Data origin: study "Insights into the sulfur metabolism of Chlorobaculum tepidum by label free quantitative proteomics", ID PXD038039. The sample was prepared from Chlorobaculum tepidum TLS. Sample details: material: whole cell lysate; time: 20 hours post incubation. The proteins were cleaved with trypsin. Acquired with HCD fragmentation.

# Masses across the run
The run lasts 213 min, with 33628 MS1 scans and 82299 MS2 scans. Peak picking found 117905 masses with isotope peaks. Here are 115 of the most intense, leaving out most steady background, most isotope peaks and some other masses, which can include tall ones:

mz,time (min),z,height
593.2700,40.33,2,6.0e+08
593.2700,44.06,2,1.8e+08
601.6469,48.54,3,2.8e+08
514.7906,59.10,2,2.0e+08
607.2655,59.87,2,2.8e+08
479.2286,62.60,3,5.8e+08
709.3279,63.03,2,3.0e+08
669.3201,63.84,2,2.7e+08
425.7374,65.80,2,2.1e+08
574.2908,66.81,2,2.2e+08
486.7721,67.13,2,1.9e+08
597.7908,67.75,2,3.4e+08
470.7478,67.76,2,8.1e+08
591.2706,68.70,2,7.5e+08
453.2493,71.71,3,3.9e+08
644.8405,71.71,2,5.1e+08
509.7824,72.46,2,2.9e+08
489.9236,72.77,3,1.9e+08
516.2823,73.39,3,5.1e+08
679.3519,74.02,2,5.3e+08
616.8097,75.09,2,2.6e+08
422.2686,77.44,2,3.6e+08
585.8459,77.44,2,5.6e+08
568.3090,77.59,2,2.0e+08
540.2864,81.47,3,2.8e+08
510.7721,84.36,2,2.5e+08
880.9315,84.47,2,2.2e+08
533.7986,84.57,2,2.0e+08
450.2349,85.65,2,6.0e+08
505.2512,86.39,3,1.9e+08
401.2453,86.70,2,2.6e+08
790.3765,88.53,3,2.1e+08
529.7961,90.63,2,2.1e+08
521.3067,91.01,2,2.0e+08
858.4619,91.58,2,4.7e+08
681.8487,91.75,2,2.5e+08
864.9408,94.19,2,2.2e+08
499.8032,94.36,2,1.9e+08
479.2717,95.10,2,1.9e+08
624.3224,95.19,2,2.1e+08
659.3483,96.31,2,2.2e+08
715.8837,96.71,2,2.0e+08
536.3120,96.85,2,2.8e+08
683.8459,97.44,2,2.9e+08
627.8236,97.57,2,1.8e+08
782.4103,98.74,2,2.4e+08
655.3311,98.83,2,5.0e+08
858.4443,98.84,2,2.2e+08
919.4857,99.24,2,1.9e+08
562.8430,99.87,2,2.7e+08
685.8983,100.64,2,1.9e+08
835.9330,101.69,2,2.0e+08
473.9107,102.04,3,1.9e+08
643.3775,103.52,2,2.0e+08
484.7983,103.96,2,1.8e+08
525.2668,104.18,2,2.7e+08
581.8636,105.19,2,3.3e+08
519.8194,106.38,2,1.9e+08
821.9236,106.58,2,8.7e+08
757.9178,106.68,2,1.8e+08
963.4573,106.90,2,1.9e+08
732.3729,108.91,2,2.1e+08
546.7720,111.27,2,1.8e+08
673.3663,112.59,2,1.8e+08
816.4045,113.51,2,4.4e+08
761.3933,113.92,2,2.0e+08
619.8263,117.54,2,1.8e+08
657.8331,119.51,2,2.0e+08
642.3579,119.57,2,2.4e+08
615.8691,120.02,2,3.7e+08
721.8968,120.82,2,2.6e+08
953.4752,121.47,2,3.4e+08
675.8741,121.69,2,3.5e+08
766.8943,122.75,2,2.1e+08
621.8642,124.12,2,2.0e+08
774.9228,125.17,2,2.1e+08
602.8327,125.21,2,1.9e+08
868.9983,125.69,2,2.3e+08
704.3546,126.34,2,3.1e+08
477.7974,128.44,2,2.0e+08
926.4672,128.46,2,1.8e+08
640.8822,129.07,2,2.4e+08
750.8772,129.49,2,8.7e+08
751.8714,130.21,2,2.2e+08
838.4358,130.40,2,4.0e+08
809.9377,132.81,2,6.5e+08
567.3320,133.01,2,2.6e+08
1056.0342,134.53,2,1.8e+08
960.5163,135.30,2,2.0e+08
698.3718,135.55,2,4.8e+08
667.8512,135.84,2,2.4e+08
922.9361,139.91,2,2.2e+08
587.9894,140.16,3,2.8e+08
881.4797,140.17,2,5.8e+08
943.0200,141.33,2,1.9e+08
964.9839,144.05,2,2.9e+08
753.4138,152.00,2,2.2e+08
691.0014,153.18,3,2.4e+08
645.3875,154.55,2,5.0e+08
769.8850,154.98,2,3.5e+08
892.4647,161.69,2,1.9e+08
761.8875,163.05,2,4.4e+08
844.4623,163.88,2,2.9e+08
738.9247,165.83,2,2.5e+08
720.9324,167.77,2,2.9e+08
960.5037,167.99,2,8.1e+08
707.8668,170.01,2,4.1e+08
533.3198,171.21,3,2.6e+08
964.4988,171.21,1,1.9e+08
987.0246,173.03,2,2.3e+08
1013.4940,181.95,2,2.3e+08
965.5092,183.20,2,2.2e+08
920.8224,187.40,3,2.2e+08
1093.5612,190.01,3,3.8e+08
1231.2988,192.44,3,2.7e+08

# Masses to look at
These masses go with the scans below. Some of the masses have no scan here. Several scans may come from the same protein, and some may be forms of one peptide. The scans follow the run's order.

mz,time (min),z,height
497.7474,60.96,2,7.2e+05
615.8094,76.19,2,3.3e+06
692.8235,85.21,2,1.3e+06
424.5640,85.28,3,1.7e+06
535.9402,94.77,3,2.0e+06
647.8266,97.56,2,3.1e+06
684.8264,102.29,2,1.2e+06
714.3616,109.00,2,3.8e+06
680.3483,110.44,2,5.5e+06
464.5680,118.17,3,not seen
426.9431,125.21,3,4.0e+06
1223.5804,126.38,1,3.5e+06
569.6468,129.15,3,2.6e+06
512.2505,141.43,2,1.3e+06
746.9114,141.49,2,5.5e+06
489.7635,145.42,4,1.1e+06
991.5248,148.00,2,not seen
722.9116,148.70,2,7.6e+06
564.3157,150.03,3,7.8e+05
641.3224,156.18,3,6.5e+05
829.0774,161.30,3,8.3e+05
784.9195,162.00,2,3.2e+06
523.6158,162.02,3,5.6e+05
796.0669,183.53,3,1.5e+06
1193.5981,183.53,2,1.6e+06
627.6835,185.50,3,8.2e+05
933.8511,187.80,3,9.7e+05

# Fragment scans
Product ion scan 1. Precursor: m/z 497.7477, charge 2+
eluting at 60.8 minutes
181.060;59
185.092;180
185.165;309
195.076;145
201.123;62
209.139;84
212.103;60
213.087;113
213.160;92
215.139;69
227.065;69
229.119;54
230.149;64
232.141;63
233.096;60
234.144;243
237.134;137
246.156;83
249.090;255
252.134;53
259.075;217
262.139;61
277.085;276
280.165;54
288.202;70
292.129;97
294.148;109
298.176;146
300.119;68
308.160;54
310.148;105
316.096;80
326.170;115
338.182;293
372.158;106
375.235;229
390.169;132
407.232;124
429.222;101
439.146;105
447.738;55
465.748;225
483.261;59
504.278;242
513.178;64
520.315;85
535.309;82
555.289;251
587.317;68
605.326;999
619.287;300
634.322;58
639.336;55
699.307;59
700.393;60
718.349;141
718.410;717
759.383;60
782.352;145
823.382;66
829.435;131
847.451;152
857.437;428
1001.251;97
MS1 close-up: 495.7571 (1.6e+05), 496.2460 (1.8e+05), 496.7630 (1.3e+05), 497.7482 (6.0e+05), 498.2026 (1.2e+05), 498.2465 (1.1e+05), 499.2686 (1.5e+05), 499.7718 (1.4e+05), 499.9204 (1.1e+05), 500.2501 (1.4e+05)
Fragment matches:
mz,ion
288.202,y2
375.235,y3
504.278,y4
605.326,y5
718.410,y6
847.451,y7
277.085,b2
390.169,b3
587.317,y5-18
700.393,y6-18
829.435,y7-18
213.087,b2-64
259.075,b2-18
326.170,b3-64
372.158,b3-18
249.090,a2
465.748,prec-64^2
Best hit: M(+15.99)ELTESIR - 99%

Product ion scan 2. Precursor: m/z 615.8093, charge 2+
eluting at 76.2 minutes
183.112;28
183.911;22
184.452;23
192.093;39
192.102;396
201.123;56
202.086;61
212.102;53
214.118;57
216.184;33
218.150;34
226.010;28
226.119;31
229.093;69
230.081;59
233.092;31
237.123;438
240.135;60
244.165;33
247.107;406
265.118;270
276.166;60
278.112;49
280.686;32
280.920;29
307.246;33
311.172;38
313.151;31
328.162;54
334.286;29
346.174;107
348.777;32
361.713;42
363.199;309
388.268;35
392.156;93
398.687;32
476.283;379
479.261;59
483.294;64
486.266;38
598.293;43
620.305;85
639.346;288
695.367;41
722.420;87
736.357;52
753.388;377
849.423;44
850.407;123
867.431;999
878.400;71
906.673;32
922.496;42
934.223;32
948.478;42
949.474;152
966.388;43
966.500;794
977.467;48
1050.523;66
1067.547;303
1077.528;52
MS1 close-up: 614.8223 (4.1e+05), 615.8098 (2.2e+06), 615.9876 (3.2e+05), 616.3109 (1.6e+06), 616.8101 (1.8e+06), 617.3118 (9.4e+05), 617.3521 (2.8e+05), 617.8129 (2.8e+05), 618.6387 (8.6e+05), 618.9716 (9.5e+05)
Fragment matches:
mz,ion
276.166,y2
363.199,y3
476.283,y4
639.346,y5
753.388,y6
867.431,y7
966.500,y8
1067.547,y9
265.118,b2
311.172,y5-18^2
736.357,y6-17
849.423,y7-18
949.474,y8-17
1050.523,y9-17
247.107,b2-18
346.174,b3-18
850.407,b7-18
237.123,a2
183.112,int(TV-18)
201.123,int(TV)
214.118,int(VN)
229.093,int(NN)
278.112,int(NY)
328.162,int(VNN)
392.156,int(NNY)
Best hit: YTVNNYISTR - 99%

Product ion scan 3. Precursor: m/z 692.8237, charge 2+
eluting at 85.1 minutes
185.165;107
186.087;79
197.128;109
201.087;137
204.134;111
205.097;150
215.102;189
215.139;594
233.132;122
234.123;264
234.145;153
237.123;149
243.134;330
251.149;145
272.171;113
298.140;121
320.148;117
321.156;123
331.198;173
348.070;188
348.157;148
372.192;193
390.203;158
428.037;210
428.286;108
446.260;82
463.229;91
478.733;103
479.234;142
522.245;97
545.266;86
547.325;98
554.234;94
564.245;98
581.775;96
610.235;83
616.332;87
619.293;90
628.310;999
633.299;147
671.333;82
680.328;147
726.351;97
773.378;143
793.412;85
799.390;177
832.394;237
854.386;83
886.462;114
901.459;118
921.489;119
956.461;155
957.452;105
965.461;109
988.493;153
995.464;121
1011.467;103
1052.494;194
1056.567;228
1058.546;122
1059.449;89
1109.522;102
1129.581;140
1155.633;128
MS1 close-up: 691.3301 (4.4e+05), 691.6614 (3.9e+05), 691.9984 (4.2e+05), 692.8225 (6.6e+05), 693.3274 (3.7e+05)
Fragment matches:
mz,ion
446.260,y4
680.328,y6
793.412,y7
965.461,y9
1052.494,y10
205.097,b2
616.332,y6-64
901.459,y9-64
988.493,y10-64
581.775,y11-18^2
Best hit: GFQSGDLSM(+15.99)IGEK - 90%

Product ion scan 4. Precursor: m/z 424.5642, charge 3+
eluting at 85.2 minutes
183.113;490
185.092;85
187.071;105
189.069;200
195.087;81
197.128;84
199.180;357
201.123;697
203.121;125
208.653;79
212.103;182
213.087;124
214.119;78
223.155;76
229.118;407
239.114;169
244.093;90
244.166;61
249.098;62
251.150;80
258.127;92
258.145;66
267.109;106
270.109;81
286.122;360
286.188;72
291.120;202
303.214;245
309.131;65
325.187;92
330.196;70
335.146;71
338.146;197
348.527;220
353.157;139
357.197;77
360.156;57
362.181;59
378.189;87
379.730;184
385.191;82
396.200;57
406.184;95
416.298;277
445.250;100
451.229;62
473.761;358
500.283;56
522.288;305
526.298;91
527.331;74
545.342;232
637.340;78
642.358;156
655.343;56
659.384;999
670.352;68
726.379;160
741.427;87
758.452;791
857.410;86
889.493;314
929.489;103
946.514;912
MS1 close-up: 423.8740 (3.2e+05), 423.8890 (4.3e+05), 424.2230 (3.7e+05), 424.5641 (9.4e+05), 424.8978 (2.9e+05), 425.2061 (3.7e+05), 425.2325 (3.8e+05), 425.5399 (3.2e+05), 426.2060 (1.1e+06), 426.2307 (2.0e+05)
Fragment matches:
mz,ion
303.214,y2
416.298,y3
208.653,y3^2
545.342,y4
659.384,y5
330.196,y5^2
758.452,y6
379.730,y6^2
889.493,y7
445.250,y7^2
946.514,y8
473.761,y8^2
522.288,y9^2
348.527,y9^3
229.118,b2
286.188,y2-17
527.331,y4-18
642.358,y5-17
741.427,y6-17
929.489,y8-17
201.123,a2
185.092,int(DP-28)
189.069,int(GM)
213.087,int(DP)
214.119,int(VN)
244.093,int(NE)
270.109,int(DPG)
286.122,int(PGM)
385.191,int(PGMV)
Best hit: LDPGMVNELKR - 99%

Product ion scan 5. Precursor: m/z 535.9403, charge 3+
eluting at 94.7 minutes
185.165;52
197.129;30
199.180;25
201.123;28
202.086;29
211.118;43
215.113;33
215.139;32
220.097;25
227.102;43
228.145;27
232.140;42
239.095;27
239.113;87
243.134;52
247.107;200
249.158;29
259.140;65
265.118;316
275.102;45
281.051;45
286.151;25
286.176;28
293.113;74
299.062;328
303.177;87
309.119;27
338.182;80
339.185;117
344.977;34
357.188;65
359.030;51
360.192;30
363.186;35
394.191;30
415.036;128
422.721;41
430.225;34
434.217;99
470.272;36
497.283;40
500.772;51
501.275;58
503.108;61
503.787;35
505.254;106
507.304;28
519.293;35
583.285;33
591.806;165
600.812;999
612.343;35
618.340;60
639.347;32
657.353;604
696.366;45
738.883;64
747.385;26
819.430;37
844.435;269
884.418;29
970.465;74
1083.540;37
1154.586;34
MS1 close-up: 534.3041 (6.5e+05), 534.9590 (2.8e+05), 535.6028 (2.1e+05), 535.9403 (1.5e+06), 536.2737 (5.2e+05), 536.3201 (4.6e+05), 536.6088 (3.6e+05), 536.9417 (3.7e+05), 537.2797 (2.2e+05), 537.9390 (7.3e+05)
Fragment matches:
mz,ion
232.140,y2
303.177,y3
434.217,y4
505.254,y5
618.340,y6
747.385,y7
844.435,y8
422.721,y8^2
500.772,y9^2
600.812,y11^2
657.353,y12^2
738.883,y13^2
293.113,b2
215.113,y2-17
286.151,y3-17
591.806,y11-18^2
275.102,b2-18
970.465,b8-18
1083.540,b9-18
1154.586,b10-18
265.118,a2
215.139,int(IE-28)
227.102,int(PE)
228.145,int(AR)
243.134,int(IE)
357.188,int(EAR)
470.272,int(IEAR)
501.275,y9^2+i
Best hit: EYIEARPELAMAGR - 99%

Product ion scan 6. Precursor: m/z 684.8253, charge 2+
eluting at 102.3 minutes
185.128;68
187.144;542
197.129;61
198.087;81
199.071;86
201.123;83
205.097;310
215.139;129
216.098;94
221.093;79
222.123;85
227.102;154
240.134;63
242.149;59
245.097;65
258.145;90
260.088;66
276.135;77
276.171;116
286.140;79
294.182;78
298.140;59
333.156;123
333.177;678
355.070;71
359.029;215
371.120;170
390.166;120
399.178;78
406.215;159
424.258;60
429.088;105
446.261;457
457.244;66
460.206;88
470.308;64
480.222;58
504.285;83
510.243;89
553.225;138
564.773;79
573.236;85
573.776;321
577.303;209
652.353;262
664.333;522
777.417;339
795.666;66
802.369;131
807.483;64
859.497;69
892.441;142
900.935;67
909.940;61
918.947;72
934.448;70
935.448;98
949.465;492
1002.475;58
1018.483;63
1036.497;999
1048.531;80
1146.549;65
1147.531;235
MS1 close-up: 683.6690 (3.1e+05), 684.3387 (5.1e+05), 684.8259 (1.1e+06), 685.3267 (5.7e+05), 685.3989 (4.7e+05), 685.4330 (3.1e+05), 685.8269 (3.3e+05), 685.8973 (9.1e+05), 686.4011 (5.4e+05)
Compared with scan 3, the neutral mass is about 16.00 Da lighter. The peaks in common include scan 3's b2 and y4. Shifted by that mass: that scan's y6 to 664.333, y7 to 777.417, y9 to 949.465.
Fragment matches:
mz,ion
333.177,y3
446.261,y4
577.303,y5
664.333,y6
777.417,y7
892.441,y8
949.465,y9
205.097,b2
333.156,b3
258.145,y2-18
510.243,y10-17^2
1146.549,y11-18
1147.531,y11-17
573.776,y11-18^2
198.087,int(QS-18)
201.123,int(LS)
216.098,int(QS)
260.088,int(SGD)
276.135,int(FQ)
286.140,int(GDL)
Best hit: GFQSGDLSMIGEK - 99%

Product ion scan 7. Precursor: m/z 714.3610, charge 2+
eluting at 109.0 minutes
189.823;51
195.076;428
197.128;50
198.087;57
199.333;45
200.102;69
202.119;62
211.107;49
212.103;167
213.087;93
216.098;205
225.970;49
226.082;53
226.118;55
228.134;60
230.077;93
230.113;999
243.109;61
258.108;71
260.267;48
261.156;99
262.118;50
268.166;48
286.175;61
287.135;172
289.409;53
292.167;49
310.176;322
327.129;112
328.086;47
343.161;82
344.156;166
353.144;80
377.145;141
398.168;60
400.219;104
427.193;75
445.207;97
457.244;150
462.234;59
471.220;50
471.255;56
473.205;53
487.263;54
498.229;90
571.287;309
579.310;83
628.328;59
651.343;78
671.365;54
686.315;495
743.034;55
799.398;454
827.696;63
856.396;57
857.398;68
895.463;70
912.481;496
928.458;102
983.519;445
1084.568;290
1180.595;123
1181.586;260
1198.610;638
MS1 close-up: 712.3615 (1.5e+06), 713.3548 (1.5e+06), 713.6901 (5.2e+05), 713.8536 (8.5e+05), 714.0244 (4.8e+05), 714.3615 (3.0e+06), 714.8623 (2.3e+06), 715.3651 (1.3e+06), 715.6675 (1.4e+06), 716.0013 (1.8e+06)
Fragment matches:
mz,ion
310.176,y2
457.244,y3
571.287,y4
686.315,y5
799.398,y6
912.481,y7
983.519,y8
1084.568,y9
1198.610,y10
230.113,b2
344.156,b3
445.207,b4
292.167,y2-18
895.463,y7-17
1180.595,y10-18
1181.586,y10-17
212.103,b2-18
213.087,b2-17
327.129,b3-17
427.193,b4-18
498.229,b5-18
202.119,a2
198.087,int(NT-18)
216.098,int(NT)
230.077,int(DN)
243.109,int(QN)
262.118,int(NF)
268.166,int(TAL-18)
286.175,int(TAL)
287.135,int(NTA)
343.161,int(IDN)
377.145,int(DNF)
400.219,int(NTAL)
Best hit: TQNTALIDNFYK - 99%

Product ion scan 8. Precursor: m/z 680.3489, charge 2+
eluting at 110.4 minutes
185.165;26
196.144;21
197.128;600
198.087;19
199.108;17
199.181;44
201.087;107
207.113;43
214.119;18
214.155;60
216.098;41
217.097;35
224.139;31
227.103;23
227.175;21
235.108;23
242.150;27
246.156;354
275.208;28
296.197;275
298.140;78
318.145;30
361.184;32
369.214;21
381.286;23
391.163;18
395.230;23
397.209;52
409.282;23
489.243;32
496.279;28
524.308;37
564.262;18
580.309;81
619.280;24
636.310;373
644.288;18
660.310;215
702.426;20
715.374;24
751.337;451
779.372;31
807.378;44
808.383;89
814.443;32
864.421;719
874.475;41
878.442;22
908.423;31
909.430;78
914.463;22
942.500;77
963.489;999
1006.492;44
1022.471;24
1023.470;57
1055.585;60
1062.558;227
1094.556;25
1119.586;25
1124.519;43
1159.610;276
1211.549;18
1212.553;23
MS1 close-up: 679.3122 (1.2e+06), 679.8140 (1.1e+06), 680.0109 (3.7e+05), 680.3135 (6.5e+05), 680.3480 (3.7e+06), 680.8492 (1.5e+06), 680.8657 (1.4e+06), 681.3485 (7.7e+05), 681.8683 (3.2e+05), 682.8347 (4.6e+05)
Fragment matches:
mz,ion
246.156,y2
361.184,y3
489.243,y4
636.310,y5
751.337,y6
864.421,y7
963.489,y8
1062.558,y9
1159.610,y10
580.309,y10^2
201.087,b2
298.140,b3
397.209,b4
496.279,b5
619.280,y5-17
369.214,a4
197.128,int(PV)
199.108,int(EP-28)
227.103,int(EP)
296.197,int(PVV)
391.163,int(DFQ)
409.282,int(PVVI)
524.308,int(PVVID)
Best hit: AEPVVIDFQDAR - 99%
Probably co-isolated: FSTNTFPSWDR (2+), giving b2 235.108, y5 660.310, y6 807.378, y7 908.423, y8 1022.471

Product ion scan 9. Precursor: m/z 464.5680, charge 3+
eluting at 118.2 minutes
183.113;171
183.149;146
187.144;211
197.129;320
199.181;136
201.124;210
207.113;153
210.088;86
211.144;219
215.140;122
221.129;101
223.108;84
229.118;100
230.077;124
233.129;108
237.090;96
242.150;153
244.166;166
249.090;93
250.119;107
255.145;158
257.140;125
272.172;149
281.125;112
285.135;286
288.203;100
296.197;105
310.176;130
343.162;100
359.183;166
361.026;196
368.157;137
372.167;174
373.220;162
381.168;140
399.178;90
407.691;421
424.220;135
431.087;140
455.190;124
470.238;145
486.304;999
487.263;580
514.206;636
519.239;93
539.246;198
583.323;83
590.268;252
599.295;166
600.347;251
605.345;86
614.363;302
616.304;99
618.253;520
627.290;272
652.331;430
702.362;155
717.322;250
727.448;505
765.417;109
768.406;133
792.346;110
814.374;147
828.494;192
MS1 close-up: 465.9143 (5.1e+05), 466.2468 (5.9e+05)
Fragment matches:
mz,ion
310.176,y2
424.220,y3
539.246,y4
652.331,y5
765.417,y6
285.135,b2
399.178,b3
514.206,b4
627.290,b5
381.168,b3-18
249.090,b4-17^2
257.140,a2
599.295,a5
343.162,int(NDL)
Best hit: HFNDLILDNYK - 99%

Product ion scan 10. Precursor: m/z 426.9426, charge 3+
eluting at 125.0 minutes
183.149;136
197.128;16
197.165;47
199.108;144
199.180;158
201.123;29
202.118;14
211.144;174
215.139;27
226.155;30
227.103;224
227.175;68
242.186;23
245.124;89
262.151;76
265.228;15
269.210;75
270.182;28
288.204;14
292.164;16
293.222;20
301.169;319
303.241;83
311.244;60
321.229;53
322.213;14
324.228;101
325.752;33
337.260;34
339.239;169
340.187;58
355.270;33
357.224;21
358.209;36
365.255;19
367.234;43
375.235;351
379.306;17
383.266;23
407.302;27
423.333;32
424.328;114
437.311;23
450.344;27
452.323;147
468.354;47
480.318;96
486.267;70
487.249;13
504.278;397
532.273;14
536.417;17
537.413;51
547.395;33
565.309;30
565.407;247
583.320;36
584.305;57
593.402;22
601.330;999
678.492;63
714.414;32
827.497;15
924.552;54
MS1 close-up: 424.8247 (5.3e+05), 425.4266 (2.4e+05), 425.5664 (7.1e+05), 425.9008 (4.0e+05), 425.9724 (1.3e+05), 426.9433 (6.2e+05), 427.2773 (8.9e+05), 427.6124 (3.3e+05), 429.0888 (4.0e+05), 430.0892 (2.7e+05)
Fragment matches:
mz,ion
262.151,y2
375.235,y3
504.278,y4
601.330,y5
301.169,y5^2
714.414,y6
827.497,y7
924.552,y8
227.175,b2
355.270,b3
452.323,b4
565.407,b5
678.492,b6
245.124,y2-17
357.224,y3-18
358.209,y3-17
486.267,y4-18
487.249,y4-17
583.320,y5-18
584.305,y5-17
292.164,y5-18^2
337.260,b3-18
547.395,b5-18
199.180,a2
424.328,a4
537.413,a5
183.149,int(PI-28)
199.108,int(PE-28)
201.123,int(IS)
211.144,int(PI)
226.155,int(KP)
227.103,int(PE)
242.186,int(LK)
324.228,int(PII)
339.239,int(LKP)
340.187,int(IPE)
Best hit: LLKPIIPEISR - 99%

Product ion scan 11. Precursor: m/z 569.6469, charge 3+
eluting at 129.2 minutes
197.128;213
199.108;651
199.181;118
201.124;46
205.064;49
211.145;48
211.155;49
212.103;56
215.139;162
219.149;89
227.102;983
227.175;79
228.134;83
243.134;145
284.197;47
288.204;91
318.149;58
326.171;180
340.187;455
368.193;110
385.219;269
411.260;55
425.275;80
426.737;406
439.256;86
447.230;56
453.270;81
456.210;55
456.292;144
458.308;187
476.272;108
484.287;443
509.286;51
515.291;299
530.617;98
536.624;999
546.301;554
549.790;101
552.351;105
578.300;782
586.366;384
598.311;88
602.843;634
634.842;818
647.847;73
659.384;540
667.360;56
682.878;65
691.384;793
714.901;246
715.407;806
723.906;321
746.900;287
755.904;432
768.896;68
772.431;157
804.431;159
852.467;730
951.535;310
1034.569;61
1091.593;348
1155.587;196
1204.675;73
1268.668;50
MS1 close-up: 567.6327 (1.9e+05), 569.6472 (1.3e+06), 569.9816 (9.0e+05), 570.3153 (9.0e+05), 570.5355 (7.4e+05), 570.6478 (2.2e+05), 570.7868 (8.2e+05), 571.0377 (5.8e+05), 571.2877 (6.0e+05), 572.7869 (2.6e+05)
Fragment matches:
mz,ion
288.204,y2
458.308,y4
586.366,y5
715.407,y6
852.467,y7
426.737,y7^2
951.535,y8
476.272,y8^2
549.790,y9^2
1155.587,y10
578.300,y10^2
1268.668,y11
634.842,y11^2
691.384,y12^2
755.904,y13^2
804.431,y14^2
536.624,y14^3
197.128,b2
326.171,b3
439.256,b4
1034.569,y9-64
1091.593,y10-64
546.301,y10-64^2
1204.675,y11-64
602.843,y11-64^2
659.384,y12-64^2
723.906,y13-64^2
746.900,y13-18^2
772.431,y14-64^2
411.260,a4
199.108,int(PE-28)
199.181,int(LL-28)
205.064,int(GM(+15.99))
215.139,int(EL-28)
227.102,int(PE)
227.175,int(LL)
243.134,int(EL)
284.197,int(LLG)
318.149,int(LGM(+15.99))
340.187,int(PEL)
453.270,int(PELL)
Best hit: VPELLGM(+15.99)VHEQGLLR - 99%

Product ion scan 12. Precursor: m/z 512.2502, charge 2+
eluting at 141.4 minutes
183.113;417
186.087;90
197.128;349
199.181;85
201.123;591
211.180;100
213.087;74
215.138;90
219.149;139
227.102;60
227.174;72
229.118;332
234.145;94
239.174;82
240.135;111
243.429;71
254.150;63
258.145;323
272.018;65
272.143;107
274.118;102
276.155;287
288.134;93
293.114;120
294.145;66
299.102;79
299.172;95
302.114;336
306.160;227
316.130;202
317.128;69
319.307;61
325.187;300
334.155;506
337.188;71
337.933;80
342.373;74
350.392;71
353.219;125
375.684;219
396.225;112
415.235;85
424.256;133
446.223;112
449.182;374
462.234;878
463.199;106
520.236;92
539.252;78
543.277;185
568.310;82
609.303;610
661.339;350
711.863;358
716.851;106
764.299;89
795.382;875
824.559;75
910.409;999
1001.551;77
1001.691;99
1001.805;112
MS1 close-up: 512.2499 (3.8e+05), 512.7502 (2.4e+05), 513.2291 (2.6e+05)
Fragment matches:
mz,ion
276.155,y2
462.234,y3
609.303,y4
795.382,y5
910.409,y6
229.118,b2
258.145,y2-18
201.123,a2
449.182,int(DWF)
463.199,int(FWE)
520.236,int(WFW)
Best hit: LDWFWEK - 99%

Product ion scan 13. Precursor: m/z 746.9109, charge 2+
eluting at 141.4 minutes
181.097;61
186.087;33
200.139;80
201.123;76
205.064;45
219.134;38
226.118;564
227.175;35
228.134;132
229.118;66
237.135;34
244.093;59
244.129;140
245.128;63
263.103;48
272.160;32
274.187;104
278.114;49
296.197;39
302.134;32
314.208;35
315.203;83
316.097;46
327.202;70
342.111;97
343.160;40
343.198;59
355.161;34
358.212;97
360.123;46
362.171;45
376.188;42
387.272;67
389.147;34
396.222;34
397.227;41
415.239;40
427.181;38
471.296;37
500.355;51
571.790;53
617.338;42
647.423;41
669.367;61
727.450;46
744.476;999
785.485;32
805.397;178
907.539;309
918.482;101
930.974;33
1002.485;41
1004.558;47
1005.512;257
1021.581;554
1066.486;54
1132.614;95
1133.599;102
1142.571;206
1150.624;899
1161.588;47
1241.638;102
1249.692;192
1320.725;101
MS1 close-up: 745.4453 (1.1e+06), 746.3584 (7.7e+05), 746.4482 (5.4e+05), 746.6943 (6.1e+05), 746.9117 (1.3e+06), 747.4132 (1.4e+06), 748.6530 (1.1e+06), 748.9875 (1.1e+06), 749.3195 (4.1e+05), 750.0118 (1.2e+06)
Fragment matches:
mz,ion
274.187,y2
387.272,y3
500.355,y4
647.423,y5
744.476,y6
907.539,y7
1021.581,y8
1150.624,y9
1249.692,y10
1320.725,y11
244.129,b3
343.198,b4
727.450,y6-17
1004.558,y8-17
1132.614,y9-18
1133.599,y9-17
226.118,b3-18
315.203,a4
201.123,int(VE-28)
227.175,int(LI)
229.118,int(VE)
244.093,int(EN)
245.128,int(PF)
272.160,int(TAV)
278.114,int(NY)
343.160,int(VEN)
358.212,int(PFL)
471.296,int(PFLI)
Best hit: ATAVENYPFLIVR - 99%
Probably co-isolated: ETM(+15.99)GSVDFIVHSIGMSQNIR (3+), giving y5 617.338, y7 805.397, y8 918.482, y9 1005.512, y10 1142.571, y11 1241.638

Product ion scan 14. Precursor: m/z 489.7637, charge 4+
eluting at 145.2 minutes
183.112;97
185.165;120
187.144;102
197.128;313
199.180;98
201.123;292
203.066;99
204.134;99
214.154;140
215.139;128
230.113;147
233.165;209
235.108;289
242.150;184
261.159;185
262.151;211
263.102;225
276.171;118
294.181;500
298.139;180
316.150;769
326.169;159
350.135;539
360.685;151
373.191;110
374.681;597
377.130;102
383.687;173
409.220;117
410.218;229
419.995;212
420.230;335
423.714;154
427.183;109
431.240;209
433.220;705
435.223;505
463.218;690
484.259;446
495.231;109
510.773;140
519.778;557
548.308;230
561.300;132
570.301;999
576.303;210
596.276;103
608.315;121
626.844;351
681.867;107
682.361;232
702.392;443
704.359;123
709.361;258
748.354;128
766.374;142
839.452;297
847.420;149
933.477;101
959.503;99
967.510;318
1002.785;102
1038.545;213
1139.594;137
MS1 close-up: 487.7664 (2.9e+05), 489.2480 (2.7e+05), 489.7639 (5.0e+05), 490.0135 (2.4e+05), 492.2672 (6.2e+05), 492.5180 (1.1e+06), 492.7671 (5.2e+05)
Fragment matches:
mz,ion
294.181,y2
431.240,y3
702.392,y6
839.452,y7
420.230,y7^2
967.510,y9
484.259,y9^2
1038.545,y10
519.778,y10^2
1139.594,y11
570.301,y11^2
626.844,y12^2
201.123,b2
316.150,b3
463.218,b4
576.303,b5
704.359,b6
276.171,y2-18
510.773,y10-18^2
561.300,y11-18^2
681.867,y13-18^2
682.361,y13-17^2
183.112,b2-18
298.139,b3-18
435.223,a4
548.308,a5
187.144,int(IT-28)
197.128,int(IT-18)
203.066,int(SD)
214.154,int(LQ-28)
215.139,int(IT)
230.113,int(TAG)
233.165,int(FL-28)
235.108,int(DF-28)
242.150,int(LQ)
261.159,int(FL)
263.102,int(DF)
350.135,int(SDF)
409.220,int(HSAI)
Best hit: LSDFLQITAGAHSAIHFK - 99%

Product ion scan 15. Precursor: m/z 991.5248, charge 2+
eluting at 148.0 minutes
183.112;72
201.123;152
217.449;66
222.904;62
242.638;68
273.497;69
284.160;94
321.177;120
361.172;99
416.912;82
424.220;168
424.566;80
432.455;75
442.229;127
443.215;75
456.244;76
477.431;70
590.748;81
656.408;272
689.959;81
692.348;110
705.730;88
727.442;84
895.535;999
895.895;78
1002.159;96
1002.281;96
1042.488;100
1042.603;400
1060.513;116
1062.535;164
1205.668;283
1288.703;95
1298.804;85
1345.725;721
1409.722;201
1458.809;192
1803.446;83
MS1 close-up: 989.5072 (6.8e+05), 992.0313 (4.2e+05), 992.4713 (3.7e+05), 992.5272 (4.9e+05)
Fragment matches:
mz,ion
656.408,y6
727.442,y7
895.535,y9
1042.603,y10
1205.668,y11
1409.722,y13
201.123,b2
1288.703,y12-64
1345.725,y13-64
1458.809,y14-64
183.112,b2-18
284.160,b3-18
442.229,b5-18
361.172,int(TTSA)
Best hit: VTTSAIGM(+15.99)YFPAAPTVALR - 90%

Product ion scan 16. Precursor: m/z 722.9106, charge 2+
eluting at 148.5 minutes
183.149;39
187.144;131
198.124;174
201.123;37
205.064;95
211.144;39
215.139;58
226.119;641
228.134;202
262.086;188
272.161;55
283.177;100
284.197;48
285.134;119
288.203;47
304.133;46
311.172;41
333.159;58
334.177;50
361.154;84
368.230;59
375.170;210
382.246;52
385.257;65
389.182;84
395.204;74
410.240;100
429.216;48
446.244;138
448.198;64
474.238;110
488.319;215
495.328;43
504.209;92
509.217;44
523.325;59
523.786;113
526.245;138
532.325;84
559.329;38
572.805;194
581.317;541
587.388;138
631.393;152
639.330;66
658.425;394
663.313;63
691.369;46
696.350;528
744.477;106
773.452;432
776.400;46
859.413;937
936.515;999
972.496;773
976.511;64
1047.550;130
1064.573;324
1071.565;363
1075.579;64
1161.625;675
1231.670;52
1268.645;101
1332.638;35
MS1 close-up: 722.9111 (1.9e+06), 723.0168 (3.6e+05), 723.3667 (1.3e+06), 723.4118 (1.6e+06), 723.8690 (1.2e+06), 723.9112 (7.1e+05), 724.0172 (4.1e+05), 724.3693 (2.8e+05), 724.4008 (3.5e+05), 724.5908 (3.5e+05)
Fragment matches:
mz,ion
288.203,y2
488.319,y4
587.388,y5
658.425,y6
773.452,y7
936.515,y8
1064.573,y9
1161.625,y10
581.317,y10^2
284.197,b3
1047.550,y9-17
523.786,y9-18^2
572.805,y10-17^2
389.182,int(PQY)
504.209,int(PQYD)
Best hit: LGLPQYDAVSLLR - 99%
Probably co-isolated: LGGM(+15.99)VLYGIMGYR (2+), giving b3 228.134, b4 375.170, y3 395.204, b5 474.238, y4 526.245, y5 639.330, y6 696.350, y7 859.413, y8 972.496, y9 1071.565, y12 1332.638

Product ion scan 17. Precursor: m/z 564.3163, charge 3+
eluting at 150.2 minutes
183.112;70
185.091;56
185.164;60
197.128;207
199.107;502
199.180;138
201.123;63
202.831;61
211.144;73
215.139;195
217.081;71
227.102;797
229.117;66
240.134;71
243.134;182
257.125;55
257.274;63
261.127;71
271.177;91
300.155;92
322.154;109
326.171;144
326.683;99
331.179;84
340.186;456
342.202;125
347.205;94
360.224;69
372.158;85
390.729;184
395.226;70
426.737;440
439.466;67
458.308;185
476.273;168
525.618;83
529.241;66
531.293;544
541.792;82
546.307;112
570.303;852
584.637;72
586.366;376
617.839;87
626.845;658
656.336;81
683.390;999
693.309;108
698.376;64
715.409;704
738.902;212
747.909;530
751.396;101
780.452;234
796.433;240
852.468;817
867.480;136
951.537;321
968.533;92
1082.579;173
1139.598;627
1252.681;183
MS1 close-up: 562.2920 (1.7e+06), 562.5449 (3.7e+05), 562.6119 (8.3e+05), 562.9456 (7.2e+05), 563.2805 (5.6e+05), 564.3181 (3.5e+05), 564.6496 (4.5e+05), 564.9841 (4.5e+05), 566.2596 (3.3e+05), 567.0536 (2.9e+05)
Against scan 11, this peptide measures about 15.99 Da lighter. The peaks in common include that scan's b3, y4, y5, y6, y7, y7^2, y8 and y8^2. Moved by the same mass, divided by the ion's charge: that scan's y9^2 to 541.792, y10 to 1139.598, y10^2 to 570.303, y11 to 1252.681, y11^2 to 626.845.
Fragment matches:
mz,ion
458.308,y4
586.366,y5
715.409,y6
852.468,y7
426.737,y7^2
951.537,y8
476.273,y8^2
1082.579,y9
541.792,y9^2
1139.598,y10
570.303,y10^2
1252.681,y11
626.845,y11^2
683.390,y12^2
747.909,y13^2
796.433,y14^2
531.293,y14^3
197.128,b2
326.171,b3
271.177,y2-17
698.376,y6-17
617.839,y11-18^2
738.902,y13-18^2
199.107,int(PE-28)
215.139,int(EL-28)
227.102,int(PE)
243.134,int(EL)
340.186,int(PEL)
Best hit: VPELLGMVHEQGLLR - 99%

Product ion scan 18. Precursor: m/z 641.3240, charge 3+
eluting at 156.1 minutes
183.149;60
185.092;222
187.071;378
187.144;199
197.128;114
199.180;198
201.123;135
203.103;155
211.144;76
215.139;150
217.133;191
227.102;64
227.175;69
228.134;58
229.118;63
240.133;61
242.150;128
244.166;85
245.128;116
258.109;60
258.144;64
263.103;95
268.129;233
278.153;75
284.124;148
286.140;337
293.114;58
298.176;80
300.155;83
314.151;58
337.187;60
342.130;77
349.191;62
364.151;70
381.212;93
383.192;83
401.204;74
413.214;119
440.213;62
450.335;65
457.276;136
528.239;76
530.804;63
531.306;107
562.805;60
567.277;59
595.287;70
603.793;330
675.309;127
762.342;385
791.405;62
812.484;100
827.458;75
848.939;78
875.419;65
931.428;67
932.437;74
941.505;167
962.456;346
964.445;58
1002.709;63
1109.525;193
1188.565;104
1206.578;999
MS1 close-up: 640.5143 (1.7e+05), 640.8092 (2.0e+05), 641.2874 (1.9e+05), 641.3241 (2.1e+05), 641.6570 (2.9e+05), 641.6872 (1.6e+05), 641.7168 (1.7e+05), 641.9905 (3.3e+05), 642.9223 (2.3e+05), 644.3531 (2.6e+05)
Fragment matches:
mz,ion
413.214,y3
528.239,y4
675.309,y5
762.342,y6
875.419,y7
962.456,y8
1109.525,y9
1206.578,y10
603.793,y10^2
187.071,b2
300.155,b3
401.204,b4
258.144,y2-18
1188.565,y10-18
383.192,b4-18
183.149,int(LP-28)
185.092,int(TT-18)
187.144,int(LT-28)
197.128,int(LT-18)
201.123,int(SL)
203.103,int(TT)
211.144,int(LP)
215.139,int(LT)
217.133,int(PF-28)
245.128,int(PF)
263.103,int(FD)
Best hit: DALTTTLPFSLSFDHEK - 99%

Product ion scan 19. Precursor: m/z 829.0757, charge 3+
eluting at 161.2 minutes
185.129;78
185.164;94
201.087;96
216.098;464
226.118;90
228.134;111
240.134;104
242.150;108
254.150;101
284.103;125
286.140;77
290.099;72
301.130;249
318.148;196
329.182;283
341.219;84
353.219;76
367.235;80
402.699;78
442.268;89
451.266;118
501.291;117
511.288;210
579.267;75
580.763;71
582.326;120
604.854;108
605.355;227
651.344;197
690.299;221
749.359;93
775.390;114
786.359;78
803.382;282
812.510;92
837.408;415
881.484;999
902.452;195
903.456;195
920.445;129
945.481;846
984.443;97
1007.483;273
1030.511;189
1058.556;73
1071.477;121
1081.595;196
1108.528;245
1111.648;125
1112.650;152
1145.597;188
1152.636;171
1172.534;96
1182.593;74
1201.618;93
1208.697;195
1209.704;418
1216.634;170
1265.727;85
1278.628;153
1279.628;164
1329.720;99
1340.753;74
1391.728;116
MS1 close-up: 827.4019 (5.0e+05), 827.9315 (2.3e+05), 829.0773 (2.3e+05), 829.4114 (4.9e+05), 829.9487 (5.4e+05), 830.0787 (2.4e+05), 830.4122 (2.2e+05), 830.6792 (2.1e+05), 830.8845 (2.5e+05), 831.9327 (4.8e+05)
Fragment matches:
mz,ion
451.266,y3
651.344,y5
837.408,y7
984.443,y8
1071.477,y9
1172.534,y10
301.130,b2
690.299,b5
803.382,b6
902.452,b7
1030.511,b8
920.445,y8-64
1007.483,y9-64
1108.528,y10-64
1278.628,y12-64
786.359,b6-17
775.390,a6
341.219,int(QLV)
903.456,b7+i
1279.628,y12-64+i
Best hit: YHFNQLVQLGLTSM(+15.99)GEAEYLR - 99%
Probably co-isolated: TNILASIPVGEAM(+15.99)LGR (2+), giving b2 216.098, b3 329.182, b4 442.268, y7 749.359, y9 945.481, y11 1145.597, y12 1216.634, y13 1329.720

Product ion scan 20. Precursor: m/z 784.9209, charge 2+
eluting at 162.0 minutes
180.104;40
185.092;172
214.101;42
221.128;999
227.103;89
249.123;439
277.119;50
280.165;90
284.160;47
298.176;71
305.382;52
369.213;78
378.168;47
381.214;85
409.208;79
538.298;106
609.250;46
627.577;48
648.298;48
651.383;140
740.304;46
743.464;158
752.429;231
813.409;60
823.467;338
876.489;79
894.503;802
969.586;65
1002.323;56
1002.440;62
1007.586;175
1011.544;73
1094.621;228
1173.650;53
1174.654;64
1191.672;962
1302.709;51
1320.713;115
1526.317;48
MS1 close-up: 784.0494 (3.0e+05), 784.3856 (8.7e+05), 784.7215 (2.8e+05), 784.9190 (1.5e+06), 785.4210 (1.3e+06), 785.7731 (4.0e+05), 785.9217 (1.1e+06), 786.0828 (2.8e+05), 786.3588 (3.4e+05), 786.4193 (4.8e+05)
Fragment matches:
mz,ion
538.298,y4
651.383,y5
752.429,y6
823.467,y7
894.503,y8
1007.586,y9
1094.621,y10
1191.672,y11
1320.713,y12
249.123,b2
378.168,b3
876.489,y8-18
1174.654,y11-17
1302.709,y12-18
221.128,a2
185.092,int(PS)
227.103,int(EP)
277.119,int(FE)
280.165,int(PSI-18)
298.176,int(PSI)
369.213,int(PSIA)
Best hit: TFEPSIAATLSYLR - 99%

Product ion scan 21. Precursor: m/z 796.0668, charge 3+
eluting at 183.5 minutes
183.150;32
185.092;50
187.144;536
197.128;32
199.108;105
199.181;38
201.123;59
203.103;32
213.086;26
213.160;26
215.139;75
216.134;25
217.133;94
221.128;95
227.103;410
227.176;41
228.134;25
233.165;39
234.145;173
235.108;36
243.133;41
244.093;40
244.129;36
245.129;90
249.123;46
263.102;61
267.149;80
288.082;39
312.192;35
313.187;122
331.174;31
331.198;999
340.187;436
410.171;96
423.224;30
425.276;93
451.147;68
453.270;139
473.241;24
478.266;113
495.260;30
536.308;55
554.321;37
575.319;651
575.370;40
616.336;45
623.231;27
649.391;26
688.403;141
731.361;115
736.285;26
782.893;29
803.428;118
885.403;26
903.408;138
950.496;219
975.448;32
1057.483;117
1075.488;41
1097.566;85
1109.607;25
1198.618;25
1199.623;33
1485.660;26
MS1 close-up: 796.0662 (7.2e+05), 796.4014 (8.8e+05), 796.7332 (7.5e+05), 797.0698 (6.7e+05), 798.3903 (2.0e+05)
Fragment matches:
mz,ion
234.145,y2
331.198,y3
478.266,y4
575.319,y5
688.403,y6
803.428,y7
950.496,y8
1097.566,y9
1198.618,y10
215.139,b2
312.192,b3
554.321,b5
216.134,y2-18
313.187,y3-18
197.128,b2-18
423.224,b4-18
536.308,b5-18
649.391,b6-18
187.144,a2
185.092,int(PS)
199.108,int(PE-28)
199.181,int(LI-28)
217.133,int(PF-28)
221.128,int(TF-28)
227.103,int(PE)
227.176,int(LI)
235.108,int(FD-28)
243.133,int(EL)
244.093,int(GDA)
245.129,int(PF)
249.123,int(TF)
263.102,int(FD)
288.082,int(DGD)
340.187,int(IPE)
410.171,int(FFD)
451.147,int(YDGD)
453.270,int(IPEL)
473.241,int(FDIP)
616.336,int(PELIY)
731.361,int(PELIYD)
1199.623,y10+i
Best hit: TIPELIYDGDATFFDIPFPSK - 99%

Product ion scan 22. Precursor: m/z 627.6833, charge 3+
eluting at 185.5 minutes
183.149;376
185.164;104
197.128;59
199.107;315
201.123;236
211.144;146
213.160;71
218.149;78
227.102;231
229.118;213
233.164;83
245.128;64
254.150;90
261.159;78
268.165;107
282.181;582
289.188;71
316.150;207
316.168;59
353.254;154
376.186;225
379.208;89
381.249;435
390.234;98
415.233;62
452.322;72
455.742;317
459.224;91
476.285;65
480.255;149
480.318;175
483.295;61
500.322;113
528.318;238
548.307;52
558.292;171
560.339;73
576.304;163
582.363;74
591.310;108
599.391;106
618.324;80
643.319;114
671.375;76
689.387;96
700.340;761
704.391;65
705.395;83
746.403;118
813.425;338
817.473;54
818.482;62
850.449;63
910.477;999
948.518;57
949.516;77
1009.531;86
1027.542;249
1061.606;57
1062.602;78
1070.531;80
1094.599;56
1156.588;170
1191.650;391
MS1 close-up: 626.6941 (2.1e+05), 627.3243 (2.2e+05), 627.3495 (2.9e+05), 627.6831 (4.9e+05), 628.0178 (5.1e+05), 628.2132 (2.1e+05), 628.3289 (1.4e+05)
Fragment matches:
mz,ion
379.208,y3
480.255,y4
643.319,y5
700.340,y6
813.425,y7
910.477,y8
455.742,y8^2
1094.599,y10
1191.650,y11
201.123,b2
316.150,b3
576.304,b5
689.387,b6
558.292,b5-18
671.375,b6-18
548.307,a5
268.165,int(PLG)
282.181,int(IPA)
376.186,int(DLF)
381.249,int(LPLG)
Best hit: TVDLFIPALPLGYTFGR at M+1 - 99%

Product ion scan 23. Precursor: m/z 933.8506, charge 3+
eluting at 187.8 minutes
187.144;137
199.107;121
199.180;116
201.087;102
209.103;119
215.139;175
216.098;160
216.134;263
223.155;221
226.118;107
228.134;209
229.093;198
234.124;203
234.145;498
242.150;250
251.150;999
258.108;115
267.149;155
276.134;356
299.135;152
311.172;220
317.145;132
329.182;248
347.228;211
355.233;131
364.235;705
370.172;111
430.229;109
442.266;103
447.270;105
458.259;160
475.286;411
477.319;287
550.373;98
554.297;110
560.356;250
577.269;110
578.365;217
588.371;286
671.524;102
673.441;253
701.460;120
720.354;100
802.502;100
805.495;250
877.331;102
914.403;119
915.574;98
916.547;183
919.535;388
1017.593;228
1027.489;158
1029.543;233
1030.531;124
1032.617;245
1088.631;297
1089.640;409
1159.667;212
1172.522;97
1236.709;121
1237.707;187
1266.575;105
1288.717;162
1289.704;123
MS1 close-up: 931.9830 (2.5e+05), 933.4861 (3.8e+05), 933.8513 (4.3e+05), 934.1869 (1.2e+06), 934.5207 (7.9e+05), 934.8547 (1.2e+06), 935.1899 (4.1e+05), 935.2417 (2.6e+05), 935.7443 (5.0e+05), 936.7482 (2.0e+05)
Fragment matches:
mz,ion
234.145,y2
347.228,y3
475.286,y4
588.371,y5
701.460,y6
802.502,y7
916.547,y8
1017.593,y9
1088.631,y10
1159.667,y11
1288.717,y12
251.150,b2
364.235,b3
477.319,b4
578.365,b5
805.495,b7
919.535,b8
1032.617,b9
1089.640,b10
1236.709,b11
216.134,y2-18
458.259,y4-17
560.356,b5-18
673.441,b6-18
223.155,a2
550.373,a5
187.144,int(IT-28)
201.087,int(EA)
215.139,int(IT)
216.098,int(TN)
228.134,int(IN)
229.093,int(NN)
242.150,int(IQ)
258.108,int(QE)
276.134,int(FQ)
299.135,int(TNT-18)
311.172,int(TIN-18)
317.145,int(TNT)
329.182,int(TIN)
355.233,int(IIQ)
430.229,int(TNTI)
442.266,int(ITIN)
Best hit: LHIITINNIGFFQEAATNTIIQISK - 99%

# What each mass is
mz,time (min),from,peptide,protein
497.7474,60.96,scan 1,M(+15.99)ELTESIR,Aminoglycoside phosphotransferase domain-containing protein (Q8KAU7)
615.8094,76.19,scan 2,YTVNNYISTR,Uncharacterized protein (Q8KFV7)
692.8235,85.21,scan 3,GFQSGDLSM(+15.99)IGEK,Uncharacterized protein (Q8KFV7)
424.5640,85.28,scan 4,LDPGMVNELKR,Aminoglycoside phosphotransferase domain-containing protein (Q8KAU7)
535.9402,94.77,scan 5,EYIEARPELAMAGR,Aminoglycoside phosphotransferase domain-containing protein (Q8KAU7)
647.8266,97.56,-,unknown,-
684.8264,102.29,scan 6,GFQSGDLSMIGEK,Uncharacterized protein (Q8KFV7)
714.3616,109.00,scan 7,TQNTALIDNFYK,Uncharacterized protein (Q8KFV7)
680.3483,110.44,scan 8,AEPVVIDFQDAR,Aminoglycoside phosphotransferase domain-containing protein (Q8KAU7)
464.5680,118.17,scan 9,HFNDLILDNYK,Uncharacterized protein (Q8KFV7)
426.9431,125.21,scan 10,LLKPIIPEISR,Aminoglycoside phosphotransferase domain-containing protein (Q8KAU7)
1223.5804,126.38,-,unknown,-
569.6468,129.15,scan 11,VPELLGM(+15.99)VHEQGLLR,Aminoglycoside phosphotransferase domain-containing protein (Q8KAU7)
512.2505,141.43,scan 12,LDWFWEK,Uncharacterized protein (Q8KFV7)
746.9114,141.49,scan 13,ATAVENYPFLIVR,Aminoglycoside phosphotransferase domain-containing protein (Q8KAU7)
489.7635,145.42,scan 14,LSDFLQITAGAHSAIHFK,Uncharacterized protein (Q8KFV7)
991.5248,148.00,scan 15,VTTSAIGM(+15.99)YFPAAPTVALR,lgt
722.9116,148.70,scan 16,LGLPQYDAVSLLR,Aminoglycoside phosphotransferase domain-containing protein (Q8KAU7)
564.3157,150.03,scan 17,VPELLGMVHEQGLLR,Aminoglycoside phosphotransferase domain-containing protein (Q8KAU7)
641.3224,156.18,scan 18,DALTTTLPFSLSFDHEK,Aminoglycoside phosphotransferase domain-containing protein (Q8KAU7)
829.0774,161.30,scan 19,YHFNQLVQLGLTSM(+15.99)GEAEYLR,Aminoglycoside phosphotransferase domain-containing protein (Q8KAU7)
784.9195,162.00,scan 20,TFEPSIAATLSYLR,Aminoglycoside phosphotransferase domain-containing protein (Q8KAU7)
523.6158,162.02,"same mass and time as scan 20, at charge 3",TFEPSIAATLSYLR,Aminoglycoside phosphotransferase domain-containing protein (Q8KAU7)
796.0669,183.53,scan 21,TIPELIYDGDATFFDIPFPSK,Uncharacterized protein (Q8KFV7)
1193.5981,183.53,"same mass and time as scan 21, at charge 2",TIPELIYDGDATFFDIPFPSK,Uncharacterized protein (Q8KFV7)
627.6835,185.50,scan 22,TVDLFIPALPLGYTFGR at M+1,lgt
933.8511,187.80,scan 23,LHIITINNIGFFQEAATNTIIQISK,Uncharacterized protein (Q8KFV7)

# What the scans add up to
- Scans 1, 4, 5, 8, 10, 11, 13, 16, 17, 18, 19 and 20: 11 peptides of Aminoglycoside phosphotransferase domain-containing protein (CT2055, Q8KAU7). These scans cover residues 1-8, 53-65, 75-89, 132-148, 211-235, 241-272 and 300-338 of its 338 residues.
- Scans 2, 3, 6, 7, 9, 12, 14, 21 and 23: 8 peptides of Uncharacterized protein (CT0213, Q8KFV7). These scans cover residues 43-67, 107-127, 156-176, 181-198, 257-263, 299-311 and 337-348 of its 375 residues.
- Scans 15 and 22: 2 peptides of Phosphatidylglycerol--prolipoprotein diacylglyceryl transferase (lgt, Q8KDG0). These scans cover residues 142-158 and 171-189 of its 289 residues.